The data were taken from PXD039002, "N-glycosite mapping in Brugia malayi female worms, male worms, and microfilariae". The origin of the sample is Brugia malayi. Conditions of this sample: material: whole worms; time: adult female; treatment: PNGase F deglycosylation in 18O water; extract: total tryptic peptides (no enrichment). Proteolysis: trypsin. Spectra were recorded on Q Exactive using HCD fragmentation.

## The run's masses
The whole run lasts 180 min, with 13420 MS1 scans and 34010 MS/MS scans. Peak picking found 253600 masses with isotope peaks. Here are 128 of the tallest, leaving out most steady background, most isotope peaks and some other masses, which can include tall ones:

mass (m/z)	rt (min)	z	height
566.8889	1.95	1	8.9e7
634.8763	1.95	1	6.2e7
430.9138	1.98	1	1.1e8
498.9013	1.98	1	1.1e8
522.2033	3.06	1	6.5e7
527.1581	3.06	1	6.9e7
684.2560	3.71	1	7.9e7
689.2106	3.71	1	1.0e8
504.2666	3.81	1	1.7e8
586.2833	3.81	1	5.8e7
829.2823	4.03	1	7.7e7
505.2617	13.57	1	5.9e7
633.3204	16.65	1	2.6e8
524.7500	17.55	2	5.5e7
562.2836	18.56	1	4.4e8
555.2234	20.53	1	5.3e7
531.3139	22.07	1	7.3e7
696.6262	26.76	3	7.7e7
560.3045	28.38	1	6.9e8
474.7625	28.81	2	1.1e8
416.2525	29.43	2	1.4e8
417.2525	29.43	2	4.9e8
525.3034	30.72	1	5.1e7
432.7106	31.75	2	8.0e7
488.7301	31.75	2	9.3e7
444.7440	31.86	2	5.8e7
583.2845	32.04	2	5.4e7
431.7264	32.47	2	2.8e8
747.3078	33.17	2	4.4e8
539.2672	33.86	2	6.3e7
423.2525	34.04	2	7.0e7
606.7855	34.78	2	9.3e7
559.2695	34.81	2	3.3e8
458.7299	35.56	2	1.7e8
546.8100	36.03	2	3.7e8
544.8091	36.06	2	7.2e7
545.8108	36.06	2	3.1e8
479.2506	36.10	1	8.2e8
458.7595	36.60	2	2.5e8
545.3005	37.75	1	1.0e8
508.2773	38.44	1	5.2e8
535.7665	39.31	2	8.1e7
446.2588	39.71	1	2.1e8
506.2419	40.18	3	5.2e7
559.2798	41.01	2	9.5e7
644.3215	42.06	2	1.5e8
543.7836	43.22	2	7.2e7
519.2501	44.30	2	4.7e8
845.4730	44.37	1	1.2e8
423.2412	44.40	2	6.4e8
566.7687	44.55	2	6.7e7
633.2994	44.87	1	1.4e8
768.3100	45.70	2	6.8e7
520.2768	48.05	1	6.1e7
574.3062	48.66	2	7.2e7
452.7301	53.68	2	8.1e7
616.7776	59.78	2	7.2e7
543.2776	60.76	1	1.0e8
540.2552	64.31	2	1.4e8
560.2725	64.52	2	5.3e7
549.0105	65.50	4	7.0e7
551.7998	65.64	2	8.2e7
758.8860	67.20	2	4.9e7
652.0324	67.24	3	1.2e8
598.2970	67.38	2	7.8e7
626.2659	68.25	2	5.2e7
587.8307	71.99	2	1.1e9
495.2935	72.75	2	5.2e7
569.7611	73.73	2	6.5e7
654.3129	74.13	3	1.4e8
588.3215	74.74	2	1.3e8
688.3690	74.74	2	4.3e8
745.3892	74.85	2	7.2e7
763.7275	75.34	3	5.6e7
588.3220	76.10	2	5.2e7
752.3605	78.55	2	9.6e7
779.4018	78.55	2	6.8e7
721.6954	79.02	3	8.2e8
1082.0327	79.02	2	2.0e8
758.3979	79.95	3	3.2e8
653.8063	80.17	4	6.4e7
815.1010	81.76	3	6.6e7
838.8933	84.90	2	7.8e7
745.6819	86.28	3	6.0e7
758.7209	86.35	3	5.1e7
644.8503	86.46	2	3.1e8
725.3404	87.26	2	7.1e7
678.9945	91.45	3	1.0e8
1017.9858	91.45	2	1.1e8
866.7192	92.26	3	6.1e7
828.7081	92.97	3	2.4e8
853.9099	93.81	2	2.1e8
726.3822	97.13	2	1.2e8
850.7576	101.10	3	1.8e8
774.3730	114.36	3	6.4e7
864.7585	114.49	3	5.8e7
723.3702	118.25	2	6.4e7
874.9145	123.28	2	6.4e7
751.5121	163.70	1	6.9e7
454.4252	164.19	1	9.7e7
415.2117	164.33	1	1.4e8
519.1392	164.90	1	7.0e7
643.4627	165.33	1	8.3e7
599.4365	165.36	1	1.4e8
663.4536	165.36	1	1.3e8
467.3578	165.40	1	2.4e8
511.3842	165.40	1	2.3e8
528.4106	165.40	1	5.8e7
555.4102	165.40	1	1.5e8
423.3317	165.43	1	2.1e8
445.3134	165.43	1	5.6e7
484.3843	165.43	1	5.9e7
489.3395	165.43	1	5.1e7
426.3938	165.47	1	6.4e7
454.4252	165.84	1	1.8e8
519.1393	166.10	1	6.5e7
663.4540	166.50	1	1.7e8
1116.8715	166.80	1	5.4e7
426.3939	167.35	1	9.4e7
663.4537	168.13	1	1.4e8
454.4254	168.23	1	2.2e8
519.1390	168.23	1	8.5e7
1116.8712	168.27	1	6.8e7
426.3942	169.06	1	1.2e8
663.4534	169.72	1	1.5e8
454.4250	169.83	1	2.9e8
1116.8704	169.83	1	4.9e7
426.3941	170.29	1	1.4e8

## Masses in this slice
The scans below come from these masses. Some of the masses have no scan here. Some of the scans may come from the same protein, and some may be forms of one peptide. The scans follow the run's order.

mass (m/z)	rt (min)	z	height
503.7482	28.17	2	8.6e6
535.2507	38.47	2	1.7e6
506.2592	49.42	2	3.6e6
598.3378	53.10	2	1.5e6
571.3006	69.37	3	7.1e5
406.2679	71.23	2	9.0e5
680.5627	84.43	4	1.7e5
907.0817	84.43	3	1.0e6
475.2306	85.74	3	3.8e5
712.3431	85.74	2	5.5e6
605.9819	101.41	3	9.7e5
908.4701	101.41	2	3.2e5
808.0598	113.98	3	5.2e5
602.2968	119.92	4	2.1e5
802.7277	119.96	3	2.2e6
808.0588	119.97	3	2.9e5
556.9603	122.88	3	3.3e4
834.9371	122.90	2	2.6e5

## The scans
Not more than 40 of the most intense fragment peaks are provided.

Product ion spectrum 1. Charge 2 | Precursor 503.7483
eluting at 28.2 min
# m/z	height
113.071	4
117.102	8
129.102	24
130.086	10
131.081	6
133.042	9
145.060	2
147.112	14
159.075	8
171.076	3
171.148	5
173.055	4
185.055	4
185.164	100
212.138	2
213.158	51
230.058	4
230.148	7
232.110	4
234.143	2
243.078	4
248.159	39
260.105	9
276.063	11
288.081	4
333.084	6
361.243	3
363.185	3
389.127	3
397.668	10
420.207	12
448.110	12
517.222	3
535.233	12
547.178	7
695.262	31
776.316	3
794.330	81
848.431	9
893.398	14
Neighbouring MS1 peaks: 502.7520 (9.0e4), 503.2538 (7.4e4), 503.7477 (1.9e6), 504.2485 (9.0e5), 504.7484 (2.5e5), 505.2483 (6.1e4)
Ion assignments:
| m/z | ion |
|---|---|
| 147.112 | y1 |
| 248.159 | y2 |
| 363.185 | y3 |
| 420.207 | y4 |
| 535.233 | y5 |
| 695.262 | y6 |
| 794.330 | y7 |
| 397.668 | y7++ |
| 893.398 | y8 |
| 213.158 | b2 |
| 129.102 | y1-H2O |
| 130.086 | y1-NH3 |
| 230.148 | y2-H2O |
| 517.222 | y5-H2O |
| 776.316 | y7-H2O |
| 185.164 | a2 |
| 145.060 | int. DG-CO |
| 173.055 | int. DG |
| 232.110 | int. VC(+57.02)-CO |
| 260.105 | int. VC(+57.02) |
| 276.063 | int. C(+57.02)D |
| 288.081 | int. DGD |
| 333.084 | int. C(+57.02)DG |
| 389.127 | int. DGDT |
| 448.110 | int. C(+57.02)DGD |
| 133.042 | imm C(cam) |
Assignment: IVVC(+57.02)DGDTK (0.99)
Source protein: Fatty acid synthase (Bm2014, A0A4E9F532)

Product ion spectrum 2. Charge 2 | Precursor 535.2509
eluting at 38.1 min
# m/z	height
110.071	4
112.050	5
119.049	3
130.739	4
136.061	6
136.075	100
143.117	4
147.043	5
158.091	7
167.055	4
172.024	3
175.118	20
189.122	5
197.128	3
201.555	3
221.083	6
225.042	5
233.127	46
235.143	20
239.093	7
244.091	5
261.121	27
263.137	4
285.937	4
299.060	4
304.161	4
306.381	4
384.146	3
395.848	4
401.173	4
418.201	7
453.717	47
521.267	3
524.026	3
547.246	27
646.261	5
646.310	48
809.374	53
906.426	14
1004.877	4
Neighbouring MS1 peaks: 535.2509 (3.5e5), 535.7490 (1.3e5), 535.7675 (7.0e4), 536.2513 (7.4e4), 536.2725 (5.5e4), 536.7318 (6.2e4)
Ion assignments:
| m/z | ion |
|---|---|
| 175.118 | y1 |
| 304.161 | y2 |
| 418.201 | y3 |
| 547.246 | y4 |
| 646.310 | y5 |
| 809.374 | y6 |
| 906.426 | y7 |
| 453.717 | y7++ |
| 261.121 | b2 |
| 158.091 | y1-NH3 |
| 401.173 | y3-NH3 |
| 233.127 | a2 |
| 235.143 | int. YV-CO |
| 244.091 | int. EN |
| 263.137 | int. YV |
| 136.075 | imm Y |
Assignment: YPYVENER (0.99)
Source protein: Fatty acid synthase (Bm2014, A0A4E9F532)

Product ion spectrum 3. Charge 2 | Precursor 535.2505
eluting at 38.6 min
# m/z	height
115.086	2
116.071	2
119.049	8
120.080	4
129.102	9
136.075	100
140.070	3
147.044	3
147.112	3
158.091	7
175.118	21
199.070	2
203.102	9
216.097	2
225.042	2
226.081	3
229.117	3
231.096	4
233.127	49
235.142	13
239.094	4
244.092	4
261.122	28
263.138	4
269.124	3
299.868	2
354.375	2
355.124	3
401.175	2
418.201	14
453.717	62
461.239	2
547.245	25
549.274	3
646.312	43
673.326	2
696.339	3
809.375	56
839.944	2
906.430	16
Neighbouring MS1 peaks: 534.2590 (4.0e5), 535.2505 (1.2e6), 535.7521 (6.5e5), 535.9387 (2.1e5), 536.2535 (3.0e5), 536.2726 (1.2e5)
The same precursor as scan 2. Shared peaks include scan 2's b2, y1, y3, y4, y5, y6, y7 and y7++.
Ion assignments:
| m/z | ion |
|---|---|
| 175.118 | y1 |
| 418.201 | y3 |
| 547.245 | y4 |
| 646.312 | y5 |
| 809.375 | y6 |
| 906.430 | y7 |
| 453.717 | y7++ |
| 261.122 | b2 |
| 158.091 | y1-NH3 |
| 401.175 | y3-NH3 |
| 233.127 | a2 |
| 216.097 | int. EN-CO |
| 226.081 | int. EN-H2O |
| 229.117 | int. VE |
| 235.142 | int. YV-CO |
| 244.092 | int. EN |
| 263.138 | int. YV |
| 136.075 | imm Y |
Assignment: YPYVENER (0.99)
Source protein: Fatty acid synthase (Bm2014, A0A4E9F532)

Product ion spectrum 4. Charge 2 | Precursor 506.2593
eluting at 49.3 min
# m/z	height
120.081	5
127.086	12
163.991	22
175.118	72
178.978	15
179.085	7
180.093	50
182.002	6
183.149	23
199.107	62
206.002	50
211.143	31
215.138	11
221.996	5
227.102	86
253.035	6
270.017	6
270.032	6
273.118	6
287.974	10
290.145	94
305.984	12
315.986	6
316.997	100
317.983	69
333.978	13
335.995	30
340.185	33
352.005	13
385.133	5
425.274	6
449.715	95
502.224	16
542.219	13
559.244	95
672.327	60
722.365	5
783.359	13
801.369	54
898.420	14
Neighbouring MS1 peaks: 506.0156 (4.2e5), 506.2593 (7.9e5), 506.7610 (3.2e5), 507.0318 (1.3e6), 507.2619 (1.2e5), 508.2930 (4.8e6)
Ion assignments:
| m/z | ion |
|---|---|
| 175.118 | y1 |
| 290.145 | y2 |
| 502.224 | y4 |
| 559.244 | y5 |
| 672.327 | y6 |
| 801.369 | y7 |
| 898.420 | y8 |
| 449.715 | y8++ |
| 211.143 | b2 |
| 340.185 | b3 |
| 722.365 | b7 |
| 273.118 | y2-NH3 |
| 542.219 | y5-NH3 |
| 783.359 | y7-H2O |
| 183.149 | a2 |
| 199.107 | int. PE-CO |
| 227.102 | int. PE |
| 385.133 | int. GPDD |
Assignment: LPEIGPDDR (0.99)
Source protein: Fatty acid synthase (Bm2014, A0A4E9F532)

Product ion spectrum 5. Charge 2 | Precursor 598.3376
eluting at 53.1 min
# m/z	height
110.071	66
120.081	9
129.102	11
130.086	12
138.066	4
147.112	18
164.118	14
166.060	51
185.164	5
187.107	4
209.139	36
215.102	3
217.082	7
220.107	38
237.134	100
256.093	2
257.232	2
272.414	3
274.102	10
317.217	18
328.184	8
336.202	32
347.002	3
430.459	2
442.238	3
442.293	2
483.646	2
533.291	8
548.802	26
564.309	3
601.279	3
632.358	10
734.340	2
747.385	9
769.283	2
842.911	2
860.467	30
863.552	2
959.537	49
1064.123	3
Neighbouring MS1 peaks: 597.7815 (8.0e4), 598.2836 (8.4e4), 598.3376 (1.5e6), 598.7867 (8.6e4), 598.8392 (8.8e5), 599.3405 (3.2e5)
Ion assignments:
| m/z | ion |
|---|---|
| 147.112 | y1 |
| 317.217 | y3 |
| 533.291 | y5 |
| 632.358 | y6 |
| 747.385 | y7 |
| 860.467 | y8 |
| 959.537 | y9 |
| 548.802 | y10++ |
| 237.134 | b2 |
| 336.202 | b3 |
| 564.309 | b5 |
| 129.102 | y1-H2O |
| 130.086 | y1-NH3 |
| 209.139 | a2 |
| 187.107 | int. VS |
| 215.102 | int. DV |
| 217.082 | int. SE |
| 256.093 | int. SEG-H2O |
| 274.102 | int. SEG |
| 328.184 | int. VID |
| 110.071 | imm H |
Assignment: VHVIDVSEGLK (0.99)
Source protein: Fatty acid synthase (Bm2014, A0A4E9F532)

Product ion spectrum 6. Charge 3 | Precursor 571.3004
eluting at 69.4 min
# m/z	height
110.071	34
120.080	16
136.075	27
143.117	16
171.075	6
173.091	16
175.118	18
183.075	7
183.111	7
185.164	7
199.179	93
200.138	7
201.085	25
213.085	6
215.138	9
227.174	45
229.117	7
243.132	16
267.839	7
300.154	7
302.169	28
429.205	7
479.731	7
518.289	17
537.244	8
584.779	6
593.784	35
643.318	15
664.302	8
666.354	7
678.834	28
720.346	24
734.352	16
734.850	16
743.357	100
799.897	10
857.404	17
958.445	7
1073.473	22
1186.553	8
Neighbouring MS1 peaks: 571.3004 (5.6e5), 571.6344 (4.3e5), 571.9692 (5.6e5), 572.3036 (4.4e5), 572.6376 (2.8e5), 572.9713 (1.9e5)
Ion assignments:
| m/z | ion |
|---|---|
| 175.118 | y1 |
| 518.289 | y4 |
| 720.346 | y6 |
| 857.404 | y7 |
| 429.205 | y7++ |
| 958.445 | y8 |
| 479.731 | y8++ |
| 1073.473 | y9 |
| 537.244 | y9++ |
| 1186.553 | y10 |
| 593.784 | y10++ |
| 643.318 | y11++ |
| 678.834 | y12++ |
| 743.357 | y13++ |
| 799.897 | y14++ |
| 227.174 | b2 |
| 584.779 | y10-H2O++ |
| 734.352 | y13-H2O++ |
| 734.850 | y13-NH3++ |
| 199.179 | a2 |
| 173.091 | int. EA-CO |
| 183.075 | int. EA-H2O |
| 201.085 | int. EA |
| 215.138 | int. TI |
| 229.117 | int. LD |
| 243.132 | int. LE |
| 300.154 | int. EAV |
| 110.071 | imm H |
Assignment: LLEAVLDTHSDETIR (0.99)
Source protein: Fatty acid synthase (Bm2014, A0A4E9F532)

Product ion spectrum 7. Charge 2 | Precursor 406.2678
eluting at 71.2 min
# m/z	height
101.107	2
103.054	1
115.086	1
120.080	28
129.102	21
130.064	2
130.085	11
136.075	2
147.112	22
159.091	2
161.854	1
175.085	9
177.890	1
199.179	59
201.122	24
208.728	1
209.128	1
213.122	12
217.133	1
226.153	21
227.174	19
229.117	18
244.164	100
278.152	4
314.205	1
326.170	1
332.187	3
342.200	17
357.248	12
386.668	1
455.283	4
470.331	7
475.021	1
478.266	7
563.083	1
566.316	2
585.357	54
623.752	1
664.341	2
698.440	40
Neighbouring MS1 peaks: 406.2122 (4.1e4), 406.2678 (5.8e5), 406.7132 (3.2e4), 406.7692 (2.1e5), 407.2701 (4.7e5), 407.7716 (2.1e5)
Ion assignments:
| m/z | ion |
|---|---|
| 147.112 | y1 |
| 244.164 | y2 |
| 357.248 | y3 |
| 470.331 | y4 |
| 585.357 | y5 |
| 698.440 | y6 |
| 227.174 | b2 |
| 342.200 | b3 |
| 455.283 | b4 |
| 129.102 | y1-H2O |
| 130.085 | y1-NH3 |
| 226.153 | y2-H2O |
| 199.179 | a2 |
| 314.205 | a3 |
| 201.122 | int. LD-CO |
| 229.117 | int. LD |
| 101.107 | imm K |
Assignment: ILDILPK (0.99)
Source protein: Fatty acid synthase (Bm2014, A0A4E9F532)

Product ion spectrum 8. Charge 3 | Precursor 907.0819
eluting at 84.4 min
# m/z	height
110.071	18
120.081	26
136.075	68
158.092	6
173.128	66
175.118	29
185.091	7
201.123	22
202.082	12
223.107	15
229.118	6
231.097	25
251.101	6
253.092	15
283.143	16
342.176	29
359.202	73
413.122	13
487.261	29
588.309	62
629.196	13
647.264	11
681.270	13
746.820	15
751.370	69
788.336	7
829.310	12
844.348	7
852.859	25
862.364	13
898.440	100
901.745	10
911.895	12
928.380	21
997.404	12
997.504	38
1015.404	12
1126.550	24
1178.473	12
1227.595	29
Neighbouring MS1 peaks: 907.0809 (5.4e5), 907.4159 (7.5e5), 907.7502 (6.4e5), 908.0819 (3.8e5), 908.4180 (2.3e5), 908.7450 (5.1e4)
Ion assignments:
| m/z | ion |
|---|---|
| 175.118 | y1 |
| 359.202 | y3 |
| 487.261 | y4 |
| 588.309 | y5 |
| 751.370 | y6 |
| 898.440 | y7 |
| 997.504 | y8 |
| 1126.550 | y9 |
| 1227.595 | y10 |
| 201.123 | b2 |
| 829.310 | b7 |
| 928.380 | b8 |
| 1015.404 | b9 |
| 1178.473 | b10 |
| 746.820 | b13++ |
| 158.092 | y1-NH3 |
| 342.176 | y3-NH3 |
| 997.404 | b9-H2O |
| 681.270 | b12-H2O++ |
| 788.336 | b14-H2O++ |
| 852.859 | b15-H2O++ |
| 173.128 | a2 |
| 185.091 | int. PS |
| 202.082 | int. SN |
| 223.107 | int. SY-CO |
| 229.118 | int. EV |
| 231.097 | int. TE |
| 251.101 | int. SY |
| 253.092 | int. HD |
| 413.122 | int. C(+57.02)HD |
| 110.071 | imm H |
| 120.081 | imm F |
| 136.075 | imm Y |
Assignment: SISEC(+57.02)HDVSYSNLTEVFYTQPSR (0.99)
Source protein: Fatty acid synthase (Bm2014, A0A4E9F532)

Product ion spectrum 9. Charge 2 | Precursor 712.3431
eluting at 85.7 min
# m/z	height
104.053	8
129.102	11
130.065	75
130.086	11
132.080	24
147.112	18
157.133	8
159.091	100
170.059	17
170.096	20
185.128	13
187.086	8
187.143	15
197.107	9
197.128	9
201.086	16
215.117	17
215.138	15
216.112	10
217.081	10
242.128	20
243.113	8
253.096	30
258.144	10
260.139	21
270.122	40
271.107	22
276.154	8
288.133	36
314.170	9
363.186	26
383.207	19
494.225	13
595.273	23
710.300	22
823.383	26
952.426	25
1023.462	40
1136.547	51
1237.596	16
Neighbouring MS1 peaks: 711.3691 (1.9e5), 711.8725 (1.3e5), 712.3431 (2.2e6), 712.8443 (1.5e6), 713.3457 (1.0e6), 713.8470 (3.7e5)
Ion assignments:
| m/z | ion |
|---|---|
| 147.112 | y1 |
| 276.154 | y2 |
| 363.186 | y3 |
| 494.225 | y4 |
| 595.273 | y5 |
| 710.300 | y6 |
| 823.383 | y7 |
| 952.426 | y8 |
| 1023.462 | y9 |
| 1136.547 | y10 |
| 1237.596 | y11 |
| 288.133 | b2 |
| 129.102 | y1-H2O |
| 130.086 | y1-NH3 |
| 258.144 | y2-H2O |
| 270.122 | b2-H2O |
| 383.207 | b3-H2O |
| 260.139 | a2 |
| 157.133 | int. LA-CO |
| 185.128 | int. LA |
| 187.143 | int. TL-CO |
| 197.128 | int. TL-H2O |
| 201.086 | int. AE |
| 215.138 | int. TL |
| 217.081 | int. DT |
| 314.170 | int. LAE |
| 104.053 | imm M |
| 159.091 | imm W |
Assignment: WTLAELDTMSEK (0.99)
Source protein: Fatty acid synthase (Bm2014, A0A4E9F532)

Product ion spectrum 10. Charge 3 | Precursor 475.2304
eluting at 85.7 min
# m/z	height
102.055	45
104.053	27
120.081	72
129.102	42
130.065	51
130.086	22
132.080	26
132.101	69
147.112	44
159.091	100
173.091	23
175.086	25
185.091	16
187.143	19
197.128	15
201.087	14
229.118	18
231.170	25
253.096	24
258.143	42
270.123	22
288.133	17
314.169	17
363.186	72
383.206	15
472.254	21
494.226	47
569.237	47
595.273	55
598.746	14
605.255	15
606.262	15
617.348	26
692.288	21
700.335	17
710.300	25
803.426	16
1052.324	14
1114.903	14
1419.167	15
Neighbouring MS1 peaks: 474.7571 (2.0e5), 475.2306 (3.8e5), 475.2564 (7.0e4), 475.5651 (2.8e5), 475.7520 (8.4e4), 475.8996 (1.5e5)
Same neutral mass as scan 9, at another charge and at about the same time. Recurring here: that scan's b2, y1, y3, y4, y5 and y6.
Ion assignments:
| m/z | ion |
|---|---|
| 147.112 | y1 |
| 363.186 | y3 |
| 494.226 | y4 |
| 595.273 | y5 |
| 710.300 | y6 |
| 288.133 | b2 |
| 472.254 | b4 |
| 129.102 | y1-H2O |
| 130.086 | y1-NH3 |
| 258.143 | y2-H2O |
| 173.091 | y3-H2O++ |
| 692.288 | y6-H2O |
| 270.123 | b2-H2O |
| 383.206 | b3-H2O |
| 201.087 | int. AE |
| 229.118 | int. LD |
| 314.169 | int. LAE |
| 102.055 | imm E |
| 104.053 | imm M |
| 159.091 | imm W |
Assignment: WTLAELDTMSEK (0.99)
Source protein: Fatty acid synthase (Bm2014, A0A4E9F532)

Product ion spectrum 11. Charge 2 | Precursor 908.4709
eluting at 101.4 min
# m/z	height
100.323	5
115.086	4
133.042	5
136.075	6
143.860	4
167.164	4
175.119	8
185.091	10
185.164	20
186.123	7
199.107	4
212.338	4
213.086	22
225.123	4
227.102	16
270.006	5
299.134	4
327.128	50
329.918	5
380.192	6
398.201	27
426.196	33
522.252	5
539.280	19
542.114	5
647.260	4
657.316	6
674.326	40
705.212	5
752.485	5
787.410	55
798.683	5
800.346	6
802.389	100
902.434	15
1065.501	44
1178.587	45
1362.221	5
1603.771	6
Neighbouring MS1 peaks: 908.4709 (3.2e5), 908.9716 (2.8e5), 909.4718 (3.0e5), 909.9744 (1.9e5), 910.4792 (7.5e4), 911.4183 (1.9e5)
Ion assignments:
| m/z | ion |
|---|---|
| 175.119 | y1 |
| 674.326 | y5 |
| 787.410 | y6 |
| 902.434 | y7 |
| 1065.501 | y8 |
| 1178.587 | y9 |
| 1603.771 | y13 |
| 802.389 | y13++ |
| 539.280 | b5 |
| 522.252 | b5-NH3 |
| 185.164 | a2 |
| 185.091 | int. PD-CO |
| 199.107 | int. PE-CO |
| 213.086 | int. PD |
| 227.102 | int. PE |
| 327.128 | int. PDN |
| 426.196 | int. PDNV |
| 133.042 | imm C(cam) |
| 136.075 | imm Y |
Assignment: VIPDNVIYDLPELC(+57.02)R (0.99)
Source protein: Fatty acid synthase (Bm2014, A0A4E9F532)

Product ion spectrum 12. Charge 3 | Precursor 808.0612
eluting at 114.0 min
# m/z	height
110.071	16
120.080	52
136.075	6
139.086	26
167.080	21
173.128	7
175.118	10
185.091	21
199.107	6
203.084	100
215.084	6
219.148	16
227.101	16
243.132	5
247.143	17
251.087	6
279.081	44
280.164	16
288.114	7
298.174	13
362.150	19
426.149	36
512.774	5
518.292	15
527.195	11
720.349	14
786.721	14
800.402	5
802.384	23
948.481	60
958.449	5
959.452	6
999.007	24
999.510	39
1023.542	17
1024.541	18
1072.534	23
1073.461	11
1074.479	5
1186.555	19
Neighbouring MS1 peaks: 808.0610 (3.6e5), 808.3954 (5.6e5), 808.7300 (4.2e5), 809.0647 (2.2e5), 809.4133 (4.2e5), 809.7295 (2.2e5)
Ion assignments:
| m/z | ion |
|---|---|
| 175.118 | y1 |
| 518.292 | y4 |
| 720.349 | y6 |
| 958.449 | y8 |
| 1186.555 | y10 |
| 948.481 | y17++ |
| 999.007 | y18++ |
| 1072.534 | y19++ |
| 279.081 | b2 |
| 426.149 | b3 |
| 527.195 | b4 |
| 215.084 | b2-CH4SO |
| 362.150 | b3-CH4SO |
| 251.087 | a2 |
| 786.721 | prec-CH4SO+++ |
| 802.384 | prec-NH3+++ |
| 167.080 | int. PS-H2O |
| 185.091 | int. PS |
| 199.107 | int. TP |
| 243.132 | int. LE |
| 280.164 | int. PSL-H2O |
| 298.174 | int. PSL |
| 110.071 | imm H |
| 120.080 | imm F |
| 959.452 | y8 13C |
| 999.510 | y18++ 13C |
Assignment: M(+15.99)MFTPSLLEAVLDTHSDETIR (0.50); or MM(+15.99)FTPSLLEAVLDTHSDETIR (0.40)
Same sequence; the site is what is uncertain.
Source protein: Fatty acid synthase (Bm2014, A0A4E9F532)

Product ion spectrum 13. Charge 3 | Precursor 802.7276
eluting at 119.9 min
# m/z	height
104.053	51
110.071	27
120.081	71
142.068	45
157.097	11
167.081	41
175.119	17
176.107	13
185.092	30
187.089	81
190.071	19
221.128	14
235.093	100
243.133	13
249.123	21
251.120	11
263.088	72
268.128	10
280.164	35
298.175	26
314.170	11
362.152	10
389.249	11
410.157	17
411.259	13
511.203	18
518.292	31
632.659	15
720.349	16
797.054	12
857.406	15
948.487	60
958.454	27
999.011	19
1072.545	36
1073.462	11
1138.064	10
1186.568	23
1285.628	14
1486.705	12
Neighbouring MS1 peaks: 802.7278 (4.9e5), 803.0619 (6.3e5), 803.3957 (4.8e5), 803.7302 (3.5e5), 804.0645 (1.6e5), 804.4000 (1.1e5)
Compared with scan 6, the neutral mass is about 694.28 Da heavier. Recurring here: that scan's y1, y4, y6, y7, y8 and y10.
Ion assignments:
| m/z | ion |
|---|---|
| 175.119 | y1 |
| 389.249 | y3 |
| 518.292 | y4 |
| 720.349 | y6 |
| 857.406 | y7 |
| 958.454 | y8 |
| 1186.568 | y10 |
| 1285.628 | y11 |
| 948.487 | y17++ |
| 999.011 | y18++ |
| 1072.545 | y19++ |
| 1138.064 | y20++ |
| 263.088 | b2 |
| 410.157 | b3 |
| 511.203 | b4 |
| 235.093 | a2 |
| 797.054 | prec-NH3+++ |
| 157.097 | int. PS-CO |
| 167.081 | int. PS-H2O |
| 185.092 | int. PS |
| 221.128 | int. FT-CO |
| 243.133 | int. LE |
| 249.123 | int. FT |
| 280.164 | int. PSL-H2O |
| 298.175 | int. PSL |
| 314.170 | int. LEA |
| 411.259 | int. PSLL |
| 104.053 | imm M |
| 110.071 | imm H |
| 120.081 | imm F |
Assignment: MMFTPSLLEAVLDTHSDETIR (0.99)
Source protein: Fatty acid synthase (Bm2014, A0A4E9F532)

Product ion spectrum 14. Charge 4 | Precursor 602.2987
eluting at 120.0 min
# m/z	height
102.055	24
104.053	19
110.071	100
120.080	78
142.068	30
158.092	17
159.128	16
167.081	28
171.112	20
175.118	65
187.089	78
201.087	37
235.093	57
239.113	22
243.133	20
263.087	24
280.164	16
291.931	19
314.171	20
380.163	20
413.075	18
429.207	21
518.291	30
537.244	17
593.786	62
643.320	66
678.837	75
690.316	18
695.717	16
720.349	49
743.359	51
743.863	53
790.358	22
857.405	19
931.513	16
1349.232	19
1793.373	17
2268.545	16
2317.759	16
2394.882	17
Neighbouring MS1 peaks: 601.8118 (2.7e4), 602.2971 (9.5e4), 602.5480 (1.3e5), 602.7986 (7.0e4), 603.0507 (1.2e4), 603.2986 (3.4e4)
Same neutral mass as scan 13, at another charge and at about the same time. Shared peaks include that scan's b2, y1, y4, y6 and y7.
Ion assignments:
| m/z | ion |
|---|---|
| 175.118 | y1 |
| 518.291 | y4 |
| 720.349 | y6 |
| 857.405 | y7 |
| 429.207 | y7++ |
| 537.244 | y9++ |
| 593.786 | y10++ |
| 643.320 | y11++ |
| 678.837 | y12++ |
| 743.359 | y13++ |
| 263.087 | b2 |
| 158.092 | y1-NH3 |
| 790.358 | b7-H2O |
| 235.093 | a2 |
| 171.112 | int. AV |
| 201.087 | int. EA |
| 239.113 | int. TH |
| 243.133 | int. LE |
| 314.171 | int. LEA |
| 380.163 | int. MFT |
| 102.055 | imm E |
| 104.053 | imm M |
| 110.071 | imm H |
| 120.080 | imm F |
| 743.863 | y13++ 13C |
Assignment: MMFTPSLLEAVLDTHSDETIR (0.99)
Source protein: Fatty acid synthase (Bm2014, A0A4E9F532)

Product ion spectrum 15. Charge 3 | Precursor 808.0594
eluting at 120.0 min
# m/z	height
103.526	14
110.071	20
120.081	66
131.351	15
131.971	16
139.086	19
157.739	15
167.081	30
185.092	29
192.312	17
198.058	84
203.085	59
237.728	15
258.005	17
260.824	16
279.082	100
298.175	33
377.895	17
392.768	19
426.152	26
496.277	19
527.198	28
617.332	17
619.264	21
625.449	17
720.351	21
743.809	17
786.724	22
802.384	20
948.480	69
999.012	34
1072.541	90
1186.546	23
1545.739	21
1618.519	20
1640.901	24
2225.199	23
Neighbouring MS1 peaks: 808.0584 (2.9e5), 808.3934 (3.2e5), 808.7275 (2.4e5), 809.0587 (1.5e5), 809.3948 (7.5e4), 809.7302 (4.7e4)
Ion assignments:
| m/z | ion |
|---|---|
| 720.351 | y6 |
| 1186.546 | y10 |
| 948.480 | y17++ |
| 999.012 | y18++ |
| 1072.541 | y19++ |
| 279.082 | b2 |
| 426.152 | b3 |
| 527.198 | b4 |
| 786.724 | prec-CH4SO+++ |
| 802.384 | prec-NH3+++ |
| 167.081 | int. PS-H2O |
| 185.092 | int. PS |
| 298.175 | int. PSL |
| 110.071 | imm H |
| 120.081 | imm F |
Assignment: MM(+15.99)FTPSLLEAVLDTHSDETIR (0.50); or M(+15.99)MFTPSLLEAVLDTHSDETIR (0.40)
Same sequence; the site is what is uncertain.
Source protein: Fatty acid synthase (Bm2014, A0A4E9F532)

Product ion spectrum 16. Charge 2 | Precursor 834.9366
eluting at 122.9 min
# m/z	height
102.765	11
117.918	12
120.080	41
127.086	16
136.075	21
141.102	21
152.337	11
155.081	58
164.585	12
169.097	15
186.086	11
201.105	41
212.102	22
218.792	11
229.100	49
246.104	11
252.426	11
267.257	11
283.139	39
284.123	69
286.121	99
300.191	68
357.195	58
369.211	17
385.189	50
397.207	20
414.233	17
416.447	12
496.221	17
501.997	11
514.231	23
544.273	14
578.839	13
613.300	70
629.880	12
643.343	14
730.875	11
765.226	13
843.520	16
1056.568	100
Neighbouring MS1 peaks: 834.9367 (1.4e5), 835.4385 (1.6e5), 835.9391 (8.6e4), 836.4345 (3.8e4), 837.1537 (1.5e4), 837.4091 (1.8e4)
Ion assignments:
| m/z | ion |
|---|---|
| 300.191 | y3 |
| 414.233 | y5 |
| 1056.568 | y11 |
| 514.231 | b5 |
| 613.300 | b6 |
| 496.221 | b5-H2O |
| 212.102 | int. GGP |
| 283.139 | int. GGPA |
| 284.123 | int. PGE |
| 286.121 | int. PMG |
| 385.189 | int. VPMG |
| 397.207 | int. PGEI |
| 544.273 | int. PGEIF |
| 643.343 | int. PGEIFV |
| 120.080 | imm F |
Assignment: EVPMGVPGEIFVGGPAL (0.90)
Source protein: Fatty acid synthase (Bm2014, A0A4E9F532)

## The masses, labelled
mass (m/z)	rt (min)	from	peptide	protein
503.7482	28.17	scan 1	IVVC(+57.02)DGDTK	Fatty acid synthase (A0A4E9F532)
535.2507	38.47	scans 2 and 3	YPYVENER	Fatty acid synthase (A0A4E9F532)
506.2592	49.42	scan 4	LPEIGPDDR	Fatty acid synthase (A0A4E9F532)
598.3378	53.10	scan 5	VHVIDVSEGLK	Fatty acid synthase (A0A4E9F532)
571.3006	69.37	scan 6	LLEAVLDTHSDETIR	Fatty acid synthase (A0A4E9F532)
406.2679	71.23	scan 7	ILDILPK	Fatty acid synthase (A0A4E9F532)
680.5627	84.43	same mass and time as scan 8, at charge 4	SISEC(+57.02)HDVSYSNLTEVFYTQPSR	Fatty acid synthase (A0A4E9F532)
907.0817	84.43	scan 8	SISEC(+57.02)HDVSYSNLTEVFYTQPSR	Fatty acid synthase (A0A4E9F532)
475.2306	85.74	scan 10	WTLAELDTMSEK	Fatty acid synthase (A0A4E9F532)
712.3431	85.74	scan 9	WTLAELDTMSEK	Fatty acid synthase (A0A4E9F532)
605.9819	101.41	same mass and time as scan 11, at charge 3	VIPDNVIYDLPELC(+57.02)R	Fatty acid synthase (A0A4E9F532)
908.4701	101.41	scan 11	VIPDNVIYDLPELC(+57.02)R	Fatty acid synthase (A0A4E9F532)
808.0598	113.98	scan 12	M(+15.99)MFTPSLLEAVLDTHSDETIR (site uncertain)	Fatty acid synthase (A0A4E9F532)
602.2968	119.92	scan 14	MMFTPSLLEAVLDTHSDETIR	Fatty acid synthase (A0A4E9F532)
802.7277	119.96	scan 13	MMFTPSLLEAVLDTHSDETIR	Fatty acid synthase (A0A4E9F532)
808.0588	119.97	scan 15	MM(+15.99)FTPSLLEAVLDTHSDETIR (site uncertain)	Fatty acid synthase (A0A4E9F532)
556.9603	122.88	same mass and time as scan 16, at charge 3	EVPMGVPGEIFVGGPAL	Fatty acid synthase (A0A4E9F532)
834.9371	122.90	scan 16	EVPMGVPGEIFVGGPAL	Fatty acid synthase (A0A4E9F532)

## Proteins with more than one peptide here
- Scans 1, 2, 3, 4, 5, 6, 7, 8, 9, 10, 11, 12, 13, 14, 15 and 16: 11 peptides of Fatty acid synthase (Bm2014, A0A4E9F532). These scans cover residues 21-41, 138-146, 180-187, 210-224, 234-254, 278-284, 297-319 and 333-360 of its 1238 residues.